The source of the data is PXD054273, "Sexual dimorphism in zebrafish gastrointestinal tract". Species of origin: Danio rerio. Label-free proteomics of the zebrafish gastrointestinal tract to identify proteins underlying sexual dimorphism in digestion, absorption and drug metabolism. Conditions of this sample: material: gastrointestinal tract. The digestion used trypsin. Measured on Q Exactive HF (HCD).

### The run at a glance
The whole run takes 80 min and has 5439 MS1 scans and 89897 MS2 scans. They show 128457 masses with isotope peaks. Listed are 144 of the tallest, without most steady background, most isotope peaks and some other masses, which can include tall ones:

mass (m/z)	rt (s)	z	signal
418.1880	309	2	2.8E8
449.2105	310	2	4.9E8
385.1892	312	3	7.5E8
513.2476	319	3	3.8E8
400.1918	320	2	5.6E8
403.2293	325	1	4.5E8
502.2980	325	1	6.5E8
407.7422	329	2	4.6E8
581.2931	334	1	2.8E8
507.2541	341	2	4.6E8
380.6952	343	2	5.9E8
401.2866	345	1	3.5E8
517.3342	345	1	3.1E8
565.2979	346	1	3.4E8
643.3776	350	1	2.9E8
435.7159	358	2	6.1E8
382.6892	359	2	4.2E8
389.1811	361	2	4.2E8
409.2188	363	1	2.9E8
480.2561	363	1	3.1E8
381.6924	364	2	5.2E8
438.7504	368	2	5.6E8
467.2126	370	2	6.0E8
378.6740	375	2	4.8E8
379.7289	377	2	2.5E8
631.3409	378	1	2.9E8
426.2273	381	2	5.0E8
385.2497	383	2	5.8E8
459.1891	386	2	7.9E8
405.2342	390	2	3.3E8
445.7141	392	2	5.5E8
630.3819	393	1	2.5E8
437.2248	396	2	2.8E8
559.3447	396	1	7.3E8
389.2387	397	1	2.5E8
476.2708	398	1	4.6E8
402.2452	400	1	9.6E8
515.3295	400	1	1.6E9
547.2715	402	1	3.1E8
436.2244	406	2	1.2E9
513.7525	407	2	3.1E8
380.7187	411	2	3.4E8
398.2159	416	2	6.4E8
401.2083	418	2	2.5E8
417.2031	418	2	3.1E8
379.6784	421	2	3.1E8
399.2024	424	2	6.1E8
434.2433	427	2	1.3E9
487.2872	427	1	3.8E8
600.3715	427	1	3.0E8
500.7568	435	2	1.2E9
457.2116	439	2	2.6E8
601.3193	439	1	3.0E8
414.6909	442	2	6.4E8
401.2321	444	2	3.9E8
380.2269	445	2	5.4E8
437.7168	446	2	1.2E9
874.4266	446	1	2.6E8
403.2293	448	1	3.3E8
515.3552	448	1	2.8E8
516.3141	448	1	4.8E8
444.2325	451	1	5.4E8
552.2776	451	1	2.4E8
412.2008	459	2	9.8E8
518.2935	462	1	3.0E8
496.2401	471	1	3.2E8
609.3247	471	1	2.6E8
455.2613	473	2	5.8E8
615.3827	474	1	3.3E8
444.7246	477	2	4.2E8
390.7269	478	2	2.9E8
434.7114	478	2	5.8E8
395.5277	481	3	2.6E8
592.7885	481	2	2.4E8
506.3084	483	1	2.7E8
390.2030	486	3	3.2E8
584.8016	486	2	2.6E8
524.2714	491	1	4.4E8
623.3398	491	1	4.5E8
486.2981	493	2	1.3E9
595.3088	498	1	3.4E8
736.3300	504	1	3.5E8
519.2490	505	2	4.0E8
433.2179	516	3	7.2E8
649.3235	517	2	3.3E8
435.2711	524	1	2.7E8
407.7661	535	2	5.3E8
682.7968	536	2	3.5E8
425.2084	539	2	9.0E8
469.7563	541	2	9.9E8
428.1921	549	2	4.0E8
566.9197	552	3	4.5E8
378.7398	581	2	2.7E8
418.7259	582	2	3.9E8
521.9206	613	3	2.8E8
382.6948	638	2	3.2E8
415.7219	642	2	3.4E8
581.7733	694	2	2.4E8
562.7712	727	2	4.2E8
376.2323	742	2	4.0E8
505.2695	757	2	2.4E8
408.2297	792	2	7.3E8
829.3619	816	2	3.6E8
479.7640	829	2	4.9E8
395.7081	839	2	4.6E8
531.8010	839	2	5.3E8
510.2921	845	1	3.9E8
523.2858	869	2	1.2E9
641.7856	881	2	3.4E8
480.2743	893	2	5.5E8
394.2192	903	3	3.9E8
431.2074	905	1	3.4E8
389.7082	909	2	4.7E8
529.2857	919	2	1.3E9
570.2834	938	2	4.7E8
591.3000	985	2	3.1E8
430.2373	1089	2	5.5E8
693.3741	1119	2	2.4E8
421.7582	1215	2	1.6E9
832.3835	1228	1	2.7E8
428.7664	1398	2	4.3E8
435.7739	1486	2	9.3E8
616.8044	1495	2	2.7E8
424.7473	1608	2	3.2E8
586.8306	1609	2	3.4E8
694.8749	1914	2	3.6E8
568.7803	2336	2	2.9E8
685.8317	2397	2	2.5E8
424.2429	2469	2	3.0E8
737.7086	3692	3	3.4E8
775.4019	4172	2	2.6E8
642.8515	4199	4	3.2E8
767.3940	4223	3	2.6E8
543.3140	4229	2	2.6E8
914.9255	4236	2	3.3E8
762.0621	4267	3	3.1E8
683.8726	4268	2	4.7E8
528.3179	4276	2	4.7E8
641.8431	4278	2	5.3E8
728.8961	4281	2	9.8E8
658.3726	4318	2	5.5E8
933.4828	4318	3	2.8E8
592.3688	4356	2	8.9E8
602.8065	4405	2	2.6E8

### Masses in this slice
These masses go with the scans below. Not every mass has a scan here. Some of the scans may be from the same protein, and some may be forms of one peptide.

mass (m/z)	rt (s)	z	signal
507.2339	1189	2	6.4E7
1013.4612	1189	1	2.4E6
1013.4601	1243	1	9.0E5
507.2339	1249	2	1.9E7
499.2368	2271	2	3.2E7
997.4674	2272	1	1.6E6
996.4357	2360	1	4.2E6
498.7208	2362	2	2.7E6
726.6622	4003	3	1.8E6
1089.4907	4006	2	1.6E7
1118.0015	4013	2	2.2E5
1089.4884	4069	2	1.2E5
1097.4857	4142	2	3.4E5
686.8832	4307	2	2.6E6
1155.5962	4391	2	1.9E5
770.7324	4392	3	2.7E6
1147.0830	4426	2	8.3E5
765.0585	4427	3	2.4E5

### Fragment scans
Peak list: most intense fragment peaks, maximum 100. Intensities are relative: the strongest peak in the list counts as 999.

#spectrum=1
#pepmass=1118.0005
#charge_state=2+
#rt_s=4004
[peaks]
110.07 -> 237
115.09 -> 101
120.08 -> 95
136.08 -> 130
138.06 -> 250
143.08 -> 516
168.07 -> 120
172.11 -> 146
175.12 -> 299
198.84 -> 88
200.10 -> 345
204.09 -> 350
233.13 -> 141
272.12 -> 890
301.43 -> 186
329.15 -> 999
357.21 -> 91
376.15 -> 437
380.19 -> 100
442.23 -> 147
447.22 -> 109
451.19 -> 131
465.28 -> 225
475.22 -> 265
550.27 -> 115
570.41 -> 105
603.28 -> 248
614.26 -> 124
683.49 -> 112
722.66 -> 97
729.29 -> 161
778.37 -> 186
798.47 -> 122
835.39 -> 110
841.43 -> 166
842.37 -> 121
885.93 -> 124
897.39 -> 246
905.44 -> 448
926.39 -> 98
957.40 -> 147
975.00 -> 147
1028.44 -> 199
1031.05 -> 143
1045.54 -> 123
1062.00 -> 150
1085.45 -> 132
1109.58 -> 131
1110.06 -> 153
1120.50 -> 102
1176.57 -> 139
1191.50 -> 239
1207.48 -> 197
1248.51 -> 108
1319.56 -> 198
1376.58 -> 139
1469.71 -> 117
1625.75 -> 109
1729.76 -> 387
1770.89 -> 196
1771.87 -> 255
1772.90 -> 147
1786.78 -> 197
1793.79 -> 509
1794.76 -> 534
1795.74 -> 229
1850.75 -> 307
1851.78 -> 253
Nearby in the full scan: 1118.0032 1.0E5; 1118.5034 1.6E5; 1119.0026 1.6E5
Fragment assignments:
- y1, 175.12
- y3, 451.19
- y4, 614.26
- y5, 729.29
- y6, 842.37
- y7, 957.40
- y8, 1028.44
- y9, 1191.50
- y10, 1319.56
- y14, 1793.79
- y14++, 897.39
- b2, 200.10
- b3, 329.15
- b4, 442.23
- y6-CH4SO, 778.37
- b12-NH3, 1376.58
- a2, 172.11
- internal PYD, 376.15
- internal PYDV, 475.22
- internal PYDVQ, 603.28
- Y immonium, 136.08
Suggested sequence: [Carbamidomethyl]-AAEIPYDVQYADIDYM[Oxidation]ER
Confidence in the match: low
Competing matches: AAE[Carbamidomethyl]IPYDVQYADIDYM[Oxidation]ER (very low)
Source protein: Sucrase-isomaltase, intestinal (si, A0AC58HWA7), if the peptide is right

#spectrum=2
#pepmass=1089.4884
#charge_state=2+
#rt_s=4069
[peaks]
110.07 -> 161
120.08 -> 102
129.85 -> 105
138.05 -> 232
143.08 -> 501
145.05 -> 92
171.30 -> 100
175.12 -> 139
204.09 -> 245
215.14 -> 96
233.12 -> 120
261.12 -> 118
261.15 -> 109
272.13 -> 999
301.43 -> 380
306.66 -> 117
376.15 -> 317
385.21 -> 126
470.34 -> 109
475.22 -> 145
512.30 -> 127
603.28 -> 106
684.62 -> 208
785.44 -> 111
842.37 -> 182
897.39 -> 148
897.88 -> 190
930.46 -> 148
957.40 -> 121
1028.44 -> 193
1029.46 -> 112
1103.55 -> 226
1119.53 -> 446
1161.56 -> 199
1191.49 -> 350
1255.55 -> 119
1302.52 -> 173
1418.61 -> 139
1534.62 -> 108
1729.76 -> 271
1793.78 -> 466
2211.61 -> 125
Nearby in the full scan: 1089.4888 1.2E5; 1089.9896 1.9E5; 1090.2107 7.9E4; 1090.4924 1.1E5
Fragment assignments:
- y1, 175.12
- y6, 842.37
- y7, 957.40
- y8, 1028.44
- y9, 1191.49
- y11, 1418.61
- y14, 1793.78
- y14++, 897.39
- b2, 143.08
- b3, 272.13
- b4, 385.21
- y10-CH4SO, 1255.55
- y10-NH3, 1302.52
- internal PY, 261.12
- internal PYD, 376.15
- internal PYDVQ, 603.28
Suggested sequence: AAEIPYDVQYADIDYM[Oxidation]ER
Confidence in the match: very high
Competing matches: none close
Source protein: Sucrase-isomaltase, intestinal (si, A0AC58HWA7)

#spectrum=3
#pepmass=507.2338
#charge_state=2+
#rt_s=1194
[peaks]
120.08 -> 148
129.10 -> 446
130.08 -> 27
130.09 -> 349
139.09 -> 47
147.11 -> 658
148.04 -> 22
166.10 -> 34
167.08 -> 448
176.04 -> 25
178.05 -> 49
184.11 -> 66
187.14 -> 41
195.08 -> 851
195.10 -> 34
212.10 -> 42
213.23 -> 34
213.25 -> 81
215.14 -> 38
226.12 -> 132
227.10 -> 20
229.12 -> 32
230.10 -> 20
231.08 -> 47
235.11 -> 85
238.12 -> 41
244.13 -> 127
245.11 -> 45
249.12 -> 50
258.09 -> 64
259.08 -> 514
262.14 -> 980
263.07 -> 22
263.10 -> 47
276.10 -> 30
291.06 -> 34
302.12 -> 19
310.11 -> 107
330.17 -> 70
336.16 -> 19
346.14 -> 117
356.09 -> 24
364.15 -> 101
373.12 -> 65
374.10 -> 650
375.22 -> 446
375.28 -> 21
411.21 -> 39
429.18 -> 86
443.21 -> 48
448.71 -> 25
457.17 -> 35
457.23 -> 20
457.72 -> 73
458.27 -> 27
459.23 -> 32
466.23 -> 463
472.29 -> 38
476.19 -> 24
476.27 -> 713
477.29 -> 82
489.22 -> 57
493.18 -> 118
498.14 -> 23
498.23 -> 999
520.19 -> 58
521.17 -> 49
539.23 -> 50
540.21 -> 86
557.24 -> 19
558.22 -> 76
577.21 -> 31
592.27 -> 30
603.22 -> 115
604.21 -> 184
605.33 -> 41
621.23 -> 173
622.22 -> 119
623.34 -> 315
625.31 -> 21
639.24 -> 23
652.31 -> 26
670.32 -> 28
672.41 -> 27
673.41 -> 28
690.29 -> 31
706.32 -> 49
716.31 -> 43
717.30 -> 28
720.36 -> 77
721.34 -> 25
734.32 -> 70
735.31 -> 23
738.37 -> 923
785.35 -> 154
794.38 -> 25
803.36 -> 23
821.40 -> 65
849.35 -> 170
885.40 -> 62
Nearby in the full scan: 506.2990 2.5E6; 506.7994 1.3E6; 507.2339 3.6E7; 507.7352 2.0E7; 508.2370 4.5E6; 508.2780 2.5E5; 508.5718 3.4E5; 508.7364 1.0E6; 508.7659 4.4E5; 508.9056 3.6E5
Fragment assignments:
- y1, 147.11
- y2, 262.14
- y3, 375.22
- y4, 476.27
- y5, 623.34
- y6, 738.37
- y7, 885.40
- y7++, 443.21
- b2, 276.10
- b5, 639.24
- y1-H2O, 129.10
- y1-NH3, 130.09
- y2-H2O, 244.13
- y2-NH3, 245.11
- y4-H2O, 458.27
- y5-H2O, 605.33
- y6-H2O, 720.36
- y6-NH3, 721.34
- y7-CH4SO, 821.40
- y7-CH4SO++, 411.21
- b2-CH4SO, 212.10
- b2-H2O, 258.09
- b2-NH3, 259.08
- b3-H2O, 373.12
- b3-NH3, 374.10
- b4-H2O, 520.19
- b4-NH3, 521.17
- b5-H2O, 621.23
- b5-NH3, 622.22
- b6-H2O, 734.32
- b7-CH4SO, 803.36
- b7-H2O, 849.35
- precursor-H2O++, 498.23
- internal TL-CO, 187.14
- internal TL, 215.14
- internal LD, 229.12
- internal DF-CO, 235.11
- internal FT, 249.12
- internal M[Oxidation]D, 263.07
- internal DF, 263.10
- internal TLD, 330.17
- internal DFT-H2O, 346.14
- internal DFT, 364.15
- F immonium, 120.08
Suggested sequence: QM[Oxidation]DFTLDK
Confidence in the match: very high
Competing matches: none close
Source protein: Sucrase-isomaltase, intestinal (si, A0AC58HWA7)

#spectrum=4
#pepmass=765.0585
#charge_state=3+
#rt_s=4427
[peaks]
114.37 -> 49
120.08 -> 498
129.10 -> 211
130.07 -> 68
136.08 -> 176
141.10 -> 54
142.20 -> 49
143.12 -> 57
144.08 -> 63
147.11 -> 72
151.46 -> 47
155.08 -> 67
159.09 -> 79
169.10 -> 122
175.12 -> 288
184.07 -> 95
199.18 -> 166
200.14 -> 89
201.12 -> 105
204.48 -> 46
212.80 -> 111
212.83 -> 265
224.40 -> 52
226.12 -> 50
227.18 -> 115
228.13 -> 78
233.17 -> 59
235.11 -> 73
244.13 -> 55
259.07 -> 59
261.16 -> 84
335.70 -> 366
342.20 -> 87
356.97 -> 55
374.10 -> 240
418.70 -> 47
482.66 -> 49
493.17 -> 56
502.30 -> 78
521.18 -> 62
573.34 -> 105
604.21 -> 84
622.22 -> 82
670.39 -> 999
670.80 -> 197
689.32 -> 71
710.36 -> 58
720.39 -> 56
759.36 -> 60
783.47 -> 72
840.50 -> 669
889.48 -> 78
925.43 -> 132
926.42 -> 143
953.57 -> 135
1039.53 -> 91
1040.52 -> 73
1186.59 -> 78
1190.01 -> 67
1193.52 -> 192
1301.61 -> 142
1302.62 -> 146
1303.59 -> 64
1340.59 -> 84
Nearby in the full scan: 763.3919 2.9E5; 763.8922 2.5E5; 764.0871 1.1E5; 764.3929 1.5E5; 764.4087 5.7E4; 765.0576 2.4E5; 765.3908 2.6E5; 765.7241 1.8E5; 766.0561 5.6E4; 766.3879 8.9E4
Fragment assignments:
- y1, 175.12
- y4, 502.30
- y5, 573.34
- y6, 670.39
- y6++, 335.70
- y7, 783.47
- y8, 840.50
- y9, 953.57
- b2, 259.07
- b3, 374.10
- b4, 521.18
- b5, 622.22
- b10, 1193.52
- b11, 1340.59
- b11++, 670.80
- b5-H2O, 604.21
- a4, 493.17
- internal PA-CO, 141.10
- internal PA, 169.10
- internal FL-CO, 233.17
- internal DK, 244.13
- internal FL, 261.16
- F immonium, 120.08
Suggested sequence: [Gln->pyro-Glu]-QM[Oxidation]DFTLDKTNFLGLPALVDR
Confidence in the match: very high
Competing matches: none close
Source protein: Sucrase-isomaltase, intestinal (si, A0AC58HWA7)

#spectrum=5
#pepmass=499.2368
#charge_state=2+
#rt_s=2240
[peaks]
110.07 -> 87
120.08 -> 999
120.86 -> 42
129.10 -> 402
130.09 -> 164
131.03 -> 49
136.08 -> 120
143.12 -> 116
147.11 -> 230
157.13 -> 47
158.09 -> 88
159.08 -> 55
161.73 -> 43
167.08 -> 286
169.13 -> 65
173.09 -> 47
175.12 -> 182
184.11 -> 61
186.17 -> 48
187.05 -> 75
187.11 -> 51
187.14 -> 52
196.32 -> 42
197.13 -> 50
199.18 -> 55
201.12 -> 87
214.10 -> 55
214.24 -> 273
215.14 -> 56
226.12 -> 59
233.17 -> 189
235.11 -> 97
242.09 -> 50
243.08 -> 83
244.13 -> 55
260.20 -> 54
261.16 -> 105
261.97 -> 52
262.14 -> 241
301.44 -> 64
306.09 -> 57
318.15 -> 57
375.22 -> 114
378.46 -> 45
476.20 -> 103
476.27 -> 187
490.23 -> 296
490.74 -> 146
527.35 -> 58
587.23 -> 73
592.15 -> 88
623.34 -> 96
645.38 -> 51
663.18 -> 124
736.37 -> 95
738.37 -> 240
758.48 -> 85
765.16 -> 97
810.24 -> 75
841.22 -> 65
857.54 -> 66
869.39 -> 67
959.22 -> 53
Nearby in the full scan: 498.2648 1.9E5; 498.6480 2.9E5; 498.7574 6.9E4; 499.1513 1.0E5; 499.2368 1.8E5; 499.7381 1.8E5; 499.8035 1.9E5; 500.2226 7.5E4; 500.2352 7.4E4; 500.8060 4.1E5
Compared with scan 3, the neutral mass is about 15.99 Da lighter. The peaks in common include that scan's y1, y2, y3, y4, y5 and y6.
Fragment assignments:
- y1, 147.11
- y2, 262.14
- y3, 375.22
- y4, 476.27
- y5, 623.34
- y6, 738.37
- y1-H2O, 129.10
- y1-NH3, 130.09
- y2-H2O, 244.13
- b2-H2O, 242.09
- b2-NH3, 243.08
- precursor-H2O++, 490.23
- F immonium, 120.08
Suggested sequence: QMDFTLDK
Confidence in the match: very high
Competing matches: none close
Source protein: Sucrase-isomaltase, intestinal (si, A0AC58HWA7)

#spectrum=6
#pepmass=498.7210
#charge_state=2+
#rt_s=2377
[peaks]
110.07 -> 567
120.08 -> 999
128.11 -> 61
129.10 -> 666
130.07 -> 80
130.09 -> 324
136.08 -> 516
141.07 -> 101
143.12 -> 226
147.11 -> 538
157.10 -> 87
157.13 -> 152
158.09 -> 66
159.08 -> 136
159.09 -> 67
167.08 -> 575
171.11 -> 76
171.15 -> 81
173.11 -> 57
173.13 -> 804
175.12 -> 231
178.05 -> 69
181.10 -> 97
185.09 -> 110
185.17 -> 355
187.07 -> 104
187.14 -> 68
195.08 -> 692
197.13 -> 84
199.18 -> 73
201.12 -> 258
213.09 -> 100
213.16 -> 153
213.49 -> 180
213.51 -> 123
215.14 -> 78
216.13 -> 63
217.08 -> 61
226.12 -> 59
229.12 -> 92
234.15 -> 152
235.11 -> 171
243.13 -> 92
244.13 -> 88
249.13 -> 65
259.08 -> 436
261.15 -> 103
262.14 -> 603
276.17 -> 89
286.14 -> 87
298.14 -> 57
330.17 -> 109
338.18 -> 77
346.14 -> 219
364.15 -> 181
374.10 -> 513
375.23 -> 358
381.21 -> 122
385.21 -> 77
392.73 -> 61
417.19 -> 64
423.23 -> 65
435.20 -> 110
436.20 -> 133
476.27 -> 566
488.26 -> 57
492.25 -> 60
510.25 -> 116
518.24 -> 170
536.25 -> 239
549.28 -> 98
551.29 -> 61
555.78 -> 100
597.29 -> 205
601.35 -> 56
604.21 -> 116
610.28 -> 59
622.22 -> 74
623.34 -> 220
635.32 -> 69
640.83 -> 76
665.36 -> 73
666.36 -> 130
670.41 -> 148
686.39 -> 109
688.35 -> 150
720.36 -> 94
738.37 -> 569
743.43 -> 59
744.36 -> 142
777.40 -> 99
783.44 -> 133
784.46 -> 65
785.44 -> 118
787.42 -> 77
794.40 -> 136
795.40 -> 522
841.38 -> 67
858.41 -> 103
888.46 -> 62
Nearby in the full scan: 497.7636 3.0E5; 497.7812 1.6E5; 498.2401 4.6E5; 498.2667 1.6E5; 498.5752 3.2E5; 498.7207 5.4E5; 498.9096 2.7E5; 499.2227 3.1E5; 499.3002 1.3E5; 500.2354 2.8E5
Relative to scan 3, the neutral mass is about 17.03 Da lighter. Recurring here: that scan's y1, y2, y3, y4, y5 and y6. Moved by the same mass: scan 3's b2 to 259.08, b5 to 622.22.
Fragment assignments:
- y1, 147.11
- y2, 262.14
- y3, 375.23
- y4, 476.27
- y5, 623.34
- y6, 738.37
- b2, 259.08
- b3, 374.10
- b5, 622.22
- y1-H2O, 129.10
- y1-NH3, 130.09
- y2-H2O, 244.13
- y6-H2O, 720.36
- b2-CH4SO, 195.08
- b5-H2O, 604.21
- internal TLD, 330.17
- internal DFT, 364.15
- F immonium, 120.08
Suggested sequence: [Gln->pyro-Glu]-QM[Oxidation]DFTLDK
Confidence in the match: very high
Competing matches: none close
Source protein: Sucrase-isomaltase, intestinal (si, A0AC58HWA7)
Further peaks fit a co-eluting peptide: HPEATVNFSEFSK, charge 3, m/z 498.24; its peaks: y2 234.15, y3 381.21, b4 435.20, y4 510.25, b5 536.25, y5 597.29, b6 635.32, y6 744.36, y7 858.41

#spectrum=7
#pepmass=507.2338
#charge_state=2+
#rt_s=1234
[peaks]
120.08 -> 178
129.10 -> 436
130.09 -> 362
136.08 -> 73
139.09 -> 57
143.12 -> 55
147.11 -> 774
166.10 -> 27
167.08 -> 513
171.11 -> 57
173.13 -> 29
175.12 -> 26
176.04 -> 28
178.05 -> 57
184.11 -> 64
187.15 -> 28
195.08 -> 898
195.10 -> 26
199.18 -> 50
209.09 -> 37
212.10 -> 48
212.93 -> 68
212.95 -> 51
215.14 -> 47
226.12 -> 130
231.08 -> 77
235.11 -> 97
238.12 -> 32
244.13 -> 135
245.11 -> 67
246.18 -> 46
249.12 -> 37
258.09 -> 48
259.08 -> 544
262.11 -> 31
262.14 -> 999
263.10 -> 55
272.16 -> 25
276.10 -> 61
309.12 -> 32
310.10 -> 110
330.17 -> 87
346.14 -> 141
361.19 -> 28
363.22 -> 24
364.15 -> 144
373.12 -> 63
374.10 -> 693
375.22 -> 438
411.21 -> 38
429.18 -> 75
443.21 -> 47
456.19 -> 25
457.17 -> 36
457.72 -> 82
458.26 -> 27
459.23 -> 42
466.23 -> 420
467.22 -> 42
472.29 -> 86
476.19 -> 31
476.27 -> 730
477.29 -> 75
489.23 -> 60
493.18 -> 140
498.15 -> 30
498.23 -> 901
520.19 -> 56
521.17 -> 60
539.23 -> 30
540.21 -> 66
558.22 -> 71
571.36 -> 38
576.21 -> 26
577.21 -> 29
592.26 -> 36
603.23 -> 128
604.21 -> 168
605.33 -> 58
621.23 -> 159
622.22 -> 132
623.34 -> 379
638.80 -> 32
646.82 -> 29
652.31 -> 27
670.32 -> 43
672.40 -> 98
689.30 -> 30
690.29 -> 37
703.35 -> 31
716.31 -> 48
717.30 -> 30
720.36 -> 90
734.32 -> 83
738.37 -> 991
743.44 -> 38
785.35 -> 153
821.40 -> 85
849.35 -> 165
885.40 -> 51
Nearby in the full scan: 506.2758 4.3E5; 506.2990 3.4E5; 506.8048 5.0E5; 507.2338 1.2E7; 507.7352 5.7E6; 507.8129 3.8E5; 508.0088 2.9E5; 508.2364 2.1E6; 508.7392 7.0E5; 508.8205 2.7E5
The same precursor as scan 3. Recurring here: scan 3's y1, y2, y3, y4, y5, y6, y7 and y7++.
Fragment assignments:
- y1, 147.11
- y2, 262.14
- y3, 375.22
- y4, 476.27
- y5, 623.34
- y6, 738.37
- y7, 885.40
- y7++, 443.21
- b2, 276.10
- y1-H2O, 129.10
- y1-NH3, 130.09
- y2-H2O, 244.13
- y2-NH3, 245.11
- y4-H2O, 458.26
- y5-H2O, 605.33
- y6-H2O, 720.36
- y7-CH4SO, 821.40
- y7-CH4SO++, 411.21
- b2-CH4SO, 212.10
- b2-H2O, 258.09
- b2-NH3, 259.08
- b3-H2O, 373.12
- b3-NH3, 374.10
- b4-H2O, 520.19
- b4-NH3, 521.17
- b5-H2O, 621.23
- b5-NH3, 622.22
- b6-H2O, 734.32
- b7-H2O, 849.35
- precursor-H2O++, 498.23
- internal TL-CO, 187.15
- internal TL, 215.14
- internal DF-CO, 235.11
- internal FT, 249.12
- internal DF, 263.10
- internal TLD, 330.17
- internal DFT-H2O, 346.14
- internal DFT, 364.15
- F immonium, 120.08
Suggested sequence: QM[Oxidation]DFTLDK
Confidence in the match: very high
Competing matches: none close
Source protein: Sucrase-isomaltase, intestinal (si, A0AC58HWA7)

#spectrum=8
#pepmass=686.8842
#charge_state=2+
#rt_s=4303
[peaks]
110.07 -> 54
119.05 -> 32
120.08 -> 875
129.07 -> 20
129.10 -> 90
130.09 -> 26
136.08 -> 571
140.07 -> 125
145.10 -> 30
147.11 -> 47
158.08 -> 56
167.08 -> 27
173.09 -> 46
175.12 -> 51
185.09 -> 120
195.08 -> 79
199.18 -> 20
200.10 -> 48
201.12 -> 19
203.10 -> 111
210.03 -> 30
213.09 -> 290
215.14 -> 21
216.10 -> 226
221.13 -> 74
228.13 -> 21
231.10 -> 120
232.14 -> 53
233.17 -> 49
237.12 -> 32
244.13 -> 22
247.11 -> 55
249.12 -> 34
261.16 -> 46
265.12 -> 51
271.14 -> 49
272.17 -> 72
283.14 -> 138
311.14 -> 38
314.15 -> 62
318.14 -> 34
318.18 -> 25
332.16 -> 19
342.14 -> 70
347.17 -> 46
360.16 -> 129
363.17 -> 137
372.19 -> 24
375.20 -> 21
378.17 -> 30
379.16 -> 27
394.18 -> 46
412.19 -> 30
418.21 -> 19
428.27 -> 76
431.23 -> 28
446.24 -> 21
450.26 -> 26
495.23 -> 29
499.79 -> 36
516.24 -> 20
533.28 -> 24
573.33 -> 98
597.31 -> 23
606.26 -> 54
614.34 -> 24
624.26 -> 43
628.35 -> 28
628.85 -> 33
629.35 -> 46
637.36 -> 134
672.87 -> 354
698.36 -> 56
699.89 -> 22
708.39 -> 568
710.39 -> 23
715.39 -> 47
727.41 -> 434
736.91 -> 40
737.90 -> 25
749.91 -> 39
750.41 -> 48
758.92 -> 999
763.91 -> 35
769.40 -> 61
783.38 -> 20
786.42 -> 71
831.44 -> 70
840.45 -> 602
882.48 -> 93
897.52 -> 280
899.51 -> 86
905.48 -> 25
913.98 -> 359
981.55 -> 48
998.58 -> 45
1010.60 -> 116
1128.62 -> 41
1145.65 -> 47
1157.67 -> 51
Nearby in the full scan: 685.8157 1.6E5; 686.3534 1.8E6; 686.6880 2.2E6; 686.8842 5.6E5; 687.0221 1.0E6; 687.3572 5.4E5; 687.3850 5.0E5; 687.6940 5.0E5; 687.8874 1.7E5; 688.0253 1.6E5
Fragment assignments:
- y1, 175.12
- y2, 347.17
- y3, 446.24
- y6, 727.41
- y8, 897.52
- y9, 1010.60
- y10, 1157.67
- b2, 216.10
- b3, 363.17
- b5, 533.28
- y6-NH3, 710.39
- b5-NH3, 516.24
- b6-H2O, 628.35
- internal FLG, 318.18
- internal NFL, 375.20
- F immonium, 120.08
Suggested sequence: TNFLGLPALVD[Carbamidomethyl]R
Confidence in the match: moderate
Competing matches: none close
Source protein: Sucrase-isomaltase, intestinal (si, A0AC58HWA7), if the peptide is right

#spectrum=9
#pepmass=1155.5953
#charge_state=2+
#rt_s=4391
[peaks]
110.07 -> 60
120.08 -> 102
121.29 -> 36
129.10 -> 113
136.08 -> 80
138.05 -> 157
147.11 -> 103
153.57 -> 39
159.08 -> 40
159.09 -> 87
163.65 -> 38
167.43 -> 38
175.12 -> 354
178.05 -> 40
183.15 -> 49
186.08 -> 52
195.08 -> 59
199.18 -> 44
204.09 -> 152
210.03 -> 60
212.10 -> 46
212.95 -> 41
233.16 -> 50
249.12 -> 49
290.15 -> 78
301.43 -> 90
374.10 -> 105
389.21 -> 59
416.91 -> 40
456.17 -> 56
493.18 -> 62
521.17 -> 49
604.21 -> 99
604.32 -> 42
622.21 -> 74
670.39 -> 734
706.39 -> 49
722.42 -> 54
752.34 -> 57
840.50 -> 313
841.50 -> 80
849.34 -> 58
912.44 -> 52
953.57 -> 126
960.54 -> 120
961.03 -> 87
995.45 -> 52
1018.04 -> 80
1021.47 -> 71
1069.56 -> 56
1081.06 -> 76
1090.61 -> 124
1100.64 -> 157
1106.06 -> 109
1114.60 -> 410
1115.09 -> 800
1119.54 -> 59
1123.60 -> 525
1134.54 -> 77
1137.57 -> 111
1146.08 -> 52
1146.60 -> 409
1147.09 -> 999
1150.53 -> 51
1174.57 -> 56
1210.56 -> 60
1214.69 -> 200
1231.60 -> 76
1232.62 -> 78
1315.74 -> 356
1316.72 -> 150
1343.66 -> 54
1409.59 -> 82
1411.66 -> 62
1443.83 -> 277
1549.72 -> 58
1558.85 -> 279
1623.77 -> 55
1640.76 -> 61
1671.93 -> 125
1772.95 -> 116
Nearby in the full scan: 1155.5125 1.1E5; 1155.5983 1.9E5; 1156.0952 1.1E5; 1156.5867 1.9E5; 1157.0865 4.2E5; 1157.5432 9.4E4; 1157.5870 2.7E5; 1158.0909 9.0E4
Relative to scan 4, the neutral mass is about 17.02 Da heavier. Shared peaks include scan 4's y1, y6, y8 and y9. Shifted by that mass: scan 4's b10 to 1210.56.
Fragment assignments:
- y1, 175.12
- y2, 290.15
- y3, 389.21
- y6, 670.39
- y8, 840.50
- y9, 953.57
- y10, 1100.64
- y11, 1214.69
- y12, 1315.74
- y13, 1443.83
- y13++, 722.42
- y14, 1558.85
- y15, 1671.93
- y17++, 960.54
- y18++, 1018.04
- b6, 752.34
- b8, 995.45
- b10, 1210.56
- b2-CH4SO, 212.10
- b3-NH3, 374.10
- b4-NH3, 521.17
- b5-NH3, 622.21
- b7-H2O, 849.34
- b14-NH3, 1623.77
- precursor-CH4SO++, 1123.60
- precursor-H2O++, 1146.60
- precursor-NH3++, 1147.09
- internal FT, 249.12
- F immonium, 120.08
Suggested sequence: QM[Oxidation]DFTLDKTNFLGLPALVDR
Confidence in the match: very high
Competing matches: none close
Source protein: Sucrase-isomaltase, intestinal (si, A0AC58HWA7)

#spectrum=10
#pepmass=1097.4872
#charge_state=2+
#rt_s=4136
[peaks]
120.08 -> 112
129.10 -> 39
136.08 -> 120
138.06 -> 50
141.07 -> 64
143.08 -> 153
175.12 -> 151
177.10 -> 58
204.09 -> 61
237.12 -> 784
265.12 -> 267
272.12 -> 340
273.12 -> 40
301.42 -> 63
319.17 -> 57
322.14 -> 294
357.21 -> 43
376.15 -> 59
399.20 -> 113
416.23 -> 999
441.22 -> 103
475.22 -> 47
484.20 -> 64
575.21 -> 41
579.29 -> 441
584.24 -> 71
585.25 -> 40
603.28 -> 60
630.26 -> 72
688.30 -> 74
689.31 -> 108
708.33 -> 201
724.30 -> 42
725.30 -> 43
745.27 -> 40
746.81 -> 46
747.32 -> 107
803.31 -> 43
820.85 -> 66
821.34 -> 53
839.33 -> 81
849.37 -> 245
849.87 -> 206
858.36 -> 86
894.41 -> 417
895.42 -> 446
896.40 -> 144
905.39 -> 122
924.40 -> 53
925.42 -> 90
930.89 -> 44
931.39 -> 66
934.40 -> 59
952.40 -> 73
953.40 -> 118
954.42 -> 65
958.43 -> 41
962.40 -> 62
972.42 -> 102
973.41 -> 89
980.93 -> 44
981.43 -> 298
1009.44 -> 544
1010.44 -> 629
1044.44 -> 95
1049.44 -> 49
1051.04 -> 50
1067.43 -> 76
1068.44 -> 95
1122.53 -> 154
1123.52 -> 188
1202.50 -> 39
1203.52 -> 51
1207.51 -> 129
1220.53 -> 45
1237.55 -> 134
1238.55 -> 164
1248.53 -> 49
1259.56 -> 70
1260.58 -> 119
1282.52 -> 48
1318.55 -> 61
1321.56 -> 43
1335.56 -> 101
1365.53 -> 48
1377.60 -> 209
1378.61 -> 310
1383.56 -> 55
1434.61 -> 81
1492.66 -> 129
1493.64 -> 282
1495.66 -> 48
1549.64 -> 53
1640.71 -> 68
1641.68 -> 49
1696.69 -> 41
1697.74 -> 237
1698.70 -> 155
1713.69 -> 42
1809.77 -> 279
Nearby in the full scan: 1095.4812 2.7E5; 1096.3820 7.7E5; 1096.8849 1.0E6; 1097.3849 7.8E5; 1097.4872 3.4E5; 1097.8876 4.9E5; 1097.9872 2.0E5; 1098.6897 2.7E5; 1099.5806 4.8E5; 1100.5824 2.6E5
Against scan 2, this peptide measures about 16.00 Da heavier. Recurring here: that scan's b2, b3 and y1. Moved by the same mass: scan 2's y6 to 858.36, y7 to 973.41, y8 to 1044.44, y9 to 1207.51, y11 to 1434.61.
Fragment assignments:
- y1, 175.12
- y4, 630.26
- y5, 745.27
- y6, 858.36
- y7, 973.41
- y8, 1044.44
- y9, 1207.51
- y10, 1335.56
- y11, 1434.61
- y12, 1549.64
- y14, 1809.77
- y14++, 905.39
- b2, 143.08
- b3, 272.12
- y10-NH3, 1318.55
- y15-NH3++, 953.40
- Y immonium, 136.08
Suggested sequence: AAEIPYDVQYADIDYM[Dioxidation]ER
Confidence in the match: high
Competing matches: none close
Source protein: Sucrase-isomaltase, intestinal (si, A0AC58HWA7)

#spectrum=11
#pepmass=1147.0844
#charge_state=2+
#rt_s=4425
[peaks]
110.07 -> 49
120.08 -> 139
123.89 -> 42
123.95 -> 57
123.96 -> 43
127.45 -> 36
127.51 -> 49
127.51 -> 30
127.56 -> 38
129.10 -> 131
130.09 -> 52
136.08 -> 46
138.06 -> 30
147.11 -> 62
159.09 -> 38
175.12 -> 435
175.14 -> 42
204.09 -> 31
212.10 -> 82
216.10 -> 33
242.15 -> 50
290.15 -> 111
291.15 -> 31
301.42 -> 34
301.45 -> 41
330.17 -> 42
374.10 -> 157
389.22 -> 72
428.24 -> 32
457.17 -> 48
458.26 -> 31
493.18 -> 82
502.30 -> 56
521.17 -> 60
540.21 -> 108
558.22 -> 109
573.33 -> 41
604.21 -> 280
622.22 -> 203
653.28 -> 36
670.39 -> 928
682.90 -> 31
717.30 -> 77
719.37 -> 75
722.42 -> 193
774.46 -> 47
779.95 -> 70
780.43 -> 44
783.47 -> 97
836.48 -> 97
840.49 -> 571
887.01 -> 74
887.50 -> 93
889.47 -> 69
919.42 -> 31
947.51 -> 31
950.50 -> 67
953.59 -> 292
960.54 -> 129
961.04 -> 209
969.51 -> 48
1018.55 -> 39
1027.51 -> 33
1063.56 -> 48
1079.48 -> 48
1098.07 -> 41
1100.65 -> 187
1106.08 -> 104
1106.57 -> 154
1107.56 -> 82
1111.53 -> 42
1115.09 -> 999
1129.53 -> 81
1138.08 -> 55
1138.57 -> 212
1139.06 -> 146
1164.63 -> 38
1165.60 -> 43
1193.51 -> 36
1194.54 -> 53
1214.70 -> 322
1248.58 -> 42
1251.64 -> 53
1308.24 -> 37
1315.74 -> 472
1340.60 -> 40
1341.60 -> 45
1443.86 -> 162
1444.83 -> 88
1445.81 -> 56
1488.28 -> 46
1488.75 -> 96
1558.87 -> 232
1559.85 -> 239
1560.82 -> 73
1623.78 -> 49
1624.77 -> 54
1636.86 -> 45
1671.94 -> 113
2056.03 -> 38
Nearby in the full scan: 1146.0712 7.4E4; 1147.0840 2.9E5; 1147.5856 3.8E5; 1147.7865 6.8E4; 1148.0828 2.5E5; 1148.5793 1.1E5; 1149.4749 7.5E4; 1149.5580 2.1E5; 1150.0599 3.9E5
Same neutral mass as scan 4, at another charge and at about the same time. The peaks in common include that scan's b11, y1, y4, y5, y6, y7, y8 and y9.
Fragment assignments:
- y1, 175.12
- y2, 290.15
- y3, 389.22
- y4, 502.30
- y5, 573.33
- y6, 670.39
- y7, 783.47
- y8, 840.49
- y9, 953.59
- y10, 1100.65
- y11, 1214.70
- y12, 1315.74
- y13, 1443.86
- y13++, 722.42
- y14, 1558.87
- y14++, 779.95
- y15, 1671.94
- y15++, 836.48
- y16++, 887.01
- y17++, 960.54
- b3, 374.10
- b4, 521.17
- b5, 622.22
- b9, 1079.48
- b10, 1193.51
- b11, 1340.60
- b14, 1623.78
- b4-CH4SO, 457.17
- b5-CH4SO, 558.22
- b5-H2O, 604.21
- b6-H2O, 717.30
- a4, 493.18
- precursor-CH4SO++, 1115.09
- precursor-H2O++, 1138.08
- precursor-NH3++, 1138.57
- internal TN, 216.10
- internal TLD, 330.17
- F immonium, 120.08
- y17++ M+1, 961.04
- b11 M+1, 1341.60
- b14 M+1, 1624.77
Suggested sequence: [Gln->pyro-Glu]-QM[Oxidation]DFTLDKTNFLGLPALVDR
Confidence in the match: very high
Competing matches: none close
Source protein: Sucrase-isomaltase, intestinal (si, A0AC58HWA7)

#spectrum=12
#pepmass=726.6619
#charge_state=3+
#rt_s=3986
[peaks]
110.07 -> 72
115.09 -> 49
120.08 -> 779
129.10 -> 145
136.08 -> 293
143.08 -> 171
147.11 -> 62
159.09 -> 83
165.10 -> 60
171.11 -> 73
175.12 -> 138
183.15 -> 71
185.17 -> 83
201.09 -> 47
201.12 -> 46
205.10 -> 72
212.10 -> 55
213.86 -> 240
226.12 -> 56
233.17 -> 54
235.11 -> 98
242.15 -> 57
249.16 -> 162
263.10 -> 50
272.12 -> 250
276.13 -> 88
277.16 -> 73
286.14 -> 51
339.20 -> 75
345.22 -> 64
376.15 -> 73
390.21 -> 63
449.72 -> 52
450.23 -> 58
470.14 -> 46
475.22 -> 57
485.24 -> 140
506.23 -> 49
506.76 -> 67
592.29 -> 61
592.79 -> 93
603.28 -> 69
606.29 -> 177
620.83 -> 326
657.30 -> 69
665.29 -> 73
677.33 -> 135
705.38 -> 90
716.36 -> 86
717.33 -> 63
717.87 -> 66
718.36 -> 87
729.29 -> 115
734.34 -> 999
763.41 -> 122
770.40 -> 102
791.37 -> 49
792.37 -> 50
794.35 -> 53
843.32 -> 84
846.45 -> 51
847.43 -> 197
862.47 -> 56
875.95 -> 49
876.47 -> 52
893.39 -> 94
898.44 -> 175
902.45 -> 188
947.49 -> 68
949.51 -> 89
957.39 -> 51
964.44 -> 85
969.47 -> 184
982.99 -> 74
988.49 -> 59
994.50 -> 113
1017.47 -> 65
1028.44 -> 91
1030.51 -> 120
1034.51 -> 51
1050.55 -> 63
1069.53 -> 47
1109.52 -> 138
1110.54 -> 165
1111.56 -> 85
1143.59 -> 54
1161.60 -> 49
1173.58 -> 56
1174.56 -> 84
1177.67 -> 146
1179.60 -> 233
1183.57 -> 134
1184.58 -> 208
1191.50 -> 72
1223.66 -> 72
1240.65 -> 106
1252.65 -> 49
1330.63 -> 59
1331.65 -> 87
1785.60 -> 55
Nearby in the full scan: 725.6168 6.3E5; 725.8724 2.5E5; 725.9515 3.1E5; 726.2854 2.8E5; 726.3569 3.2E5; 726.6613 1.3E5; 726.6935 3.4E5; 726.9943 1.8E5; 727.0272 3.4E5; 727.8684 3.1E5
Same neutral mass as scan 2, in a different charge state. The peaks in common include scan 2's b2, b3, y1, y8 and y9.
Fragment assignments:
- y1, 175.12
- y5, 729.29
- y8, 1028.44
- y9, 1191.50
- b2, 143.08
- b3, 272.12
- y5-CH4SO, 665.29
- y8-CH4SO, 964.44
- b9-H2O, 969.47
- a2, 115.09
- Y immonium, 136.08
Suggested sequence: AAEIPYDVQYADIDYM[Oxidation]ER
Confidence in the match: high
Competing matches: none close
Source protein: Sucrase-isomaltase, intestinal (si, A0AC58HWA7)

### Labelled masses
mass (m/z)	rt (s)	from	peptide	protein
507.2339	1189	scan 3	QM[Oxidation]DFTLDK	Sucrase-isomaltase, intestinal (A0AC58HWA7)
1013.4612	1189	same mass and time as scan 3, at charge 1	QM[Oxidation]DFTLDK	Sucrase-isomaltase, intestinal (A0AC58HWA7)
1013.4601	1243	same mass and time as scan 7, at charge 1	QM[Oxidation]DFTLDK	Sucrase-isomaltase, intestinal (A0AC58HWA7)
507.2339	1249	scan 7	QM[Oxidation]DFTLDK	Sucrase-isomaltase, intestinal (A0AC58HWA7)
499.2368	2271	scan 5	QMDFTLDK	Sucrase-isomaltase, intestinal (A0AC58HWA7)
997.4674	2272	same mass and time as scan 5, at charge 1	QMDFTLDK	Sucrase-isomaltase, intestinal (A0AC58HWA7)
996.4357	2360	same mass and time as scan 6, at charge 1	[Gln->pyro-Glu]-QM[Oxidation]DFTLDK	Sucrase-isomaltase, intestinal (A0AC58HWA7)
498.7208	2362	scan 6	[Gln->pyro-Glu]-QM[Oxidation]DFTLDK	Sucrase-isomaltase, intestinal (A0AC58HWA7)
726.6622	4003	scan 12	AAEIPYDVQYADIDYM[Oxidation]ER	Sucrase-isomaltase, intestinal (A0AC58HWA7)
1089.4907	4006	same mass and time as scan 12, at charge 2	AAEIPYDVQYADIDYM[Oxidation]ER	Sucrase-isomaltase, intestinal (A0AC58HWA7)
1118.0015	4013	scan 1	[Carbamidomethyl]-AAEIPYDVQYADIDYM[Oxidation]ER (uncertain)	Sucrase-isomaltase, intestinal (A0AC58HWA7), if the peptide is right
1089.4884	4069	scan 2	AAEIPYDVQYADIDYM[Oxidation]ER	Sucrase-isomaltase, intestinal (A0AC58HWA7)
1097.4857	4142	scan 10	AAEIPYDVQYADIDYM[Dioxidation]ER	Sucrase-isomaltase, intestinal (A0AC58HWA7)
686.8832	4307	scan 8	TNFLGLPALVD[Carbamidomethyl]R (uncertain)	Sucrase-isomaltase, intestinal (A0AC58HWA7), if the peptide is right
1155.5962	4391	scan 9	QM[Oxidation]DFTLDKTNFLGLPALVDR	Sucrase-isomaltase, intestinal (A0AC58HWA7)
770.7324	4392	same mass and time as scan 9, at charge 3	QM[Oxidation]DFTLDKTNFLGLPALVDR	Sucrase-isomaltase, intestinal (A0AC58HWA7)
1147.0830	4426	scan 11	[Gln->pyro-Glu]-QM[Oxidation]DFTLDKTNFLGLPALVDR	Sucrase-isomaltase, intestinal (A0AC58HWA7)
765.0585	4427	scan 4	[Gln->pyro-Glu]-QM[Oxidation]DFTLDKTNFLGLPALVDR	Sucrase-isomaltase, intestinal (A0AC58HWA7)

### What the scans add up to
- Scans 2, 3, 4, 5, 6, 7, 9, 10, 11 and 12: 3 peptides of Sucrase-isomaltase, intestinal (si, A0AC58HWA7). These scans cover residues 1226-1263 of its 1809 residues. Scans 1 and 8 may belong here too.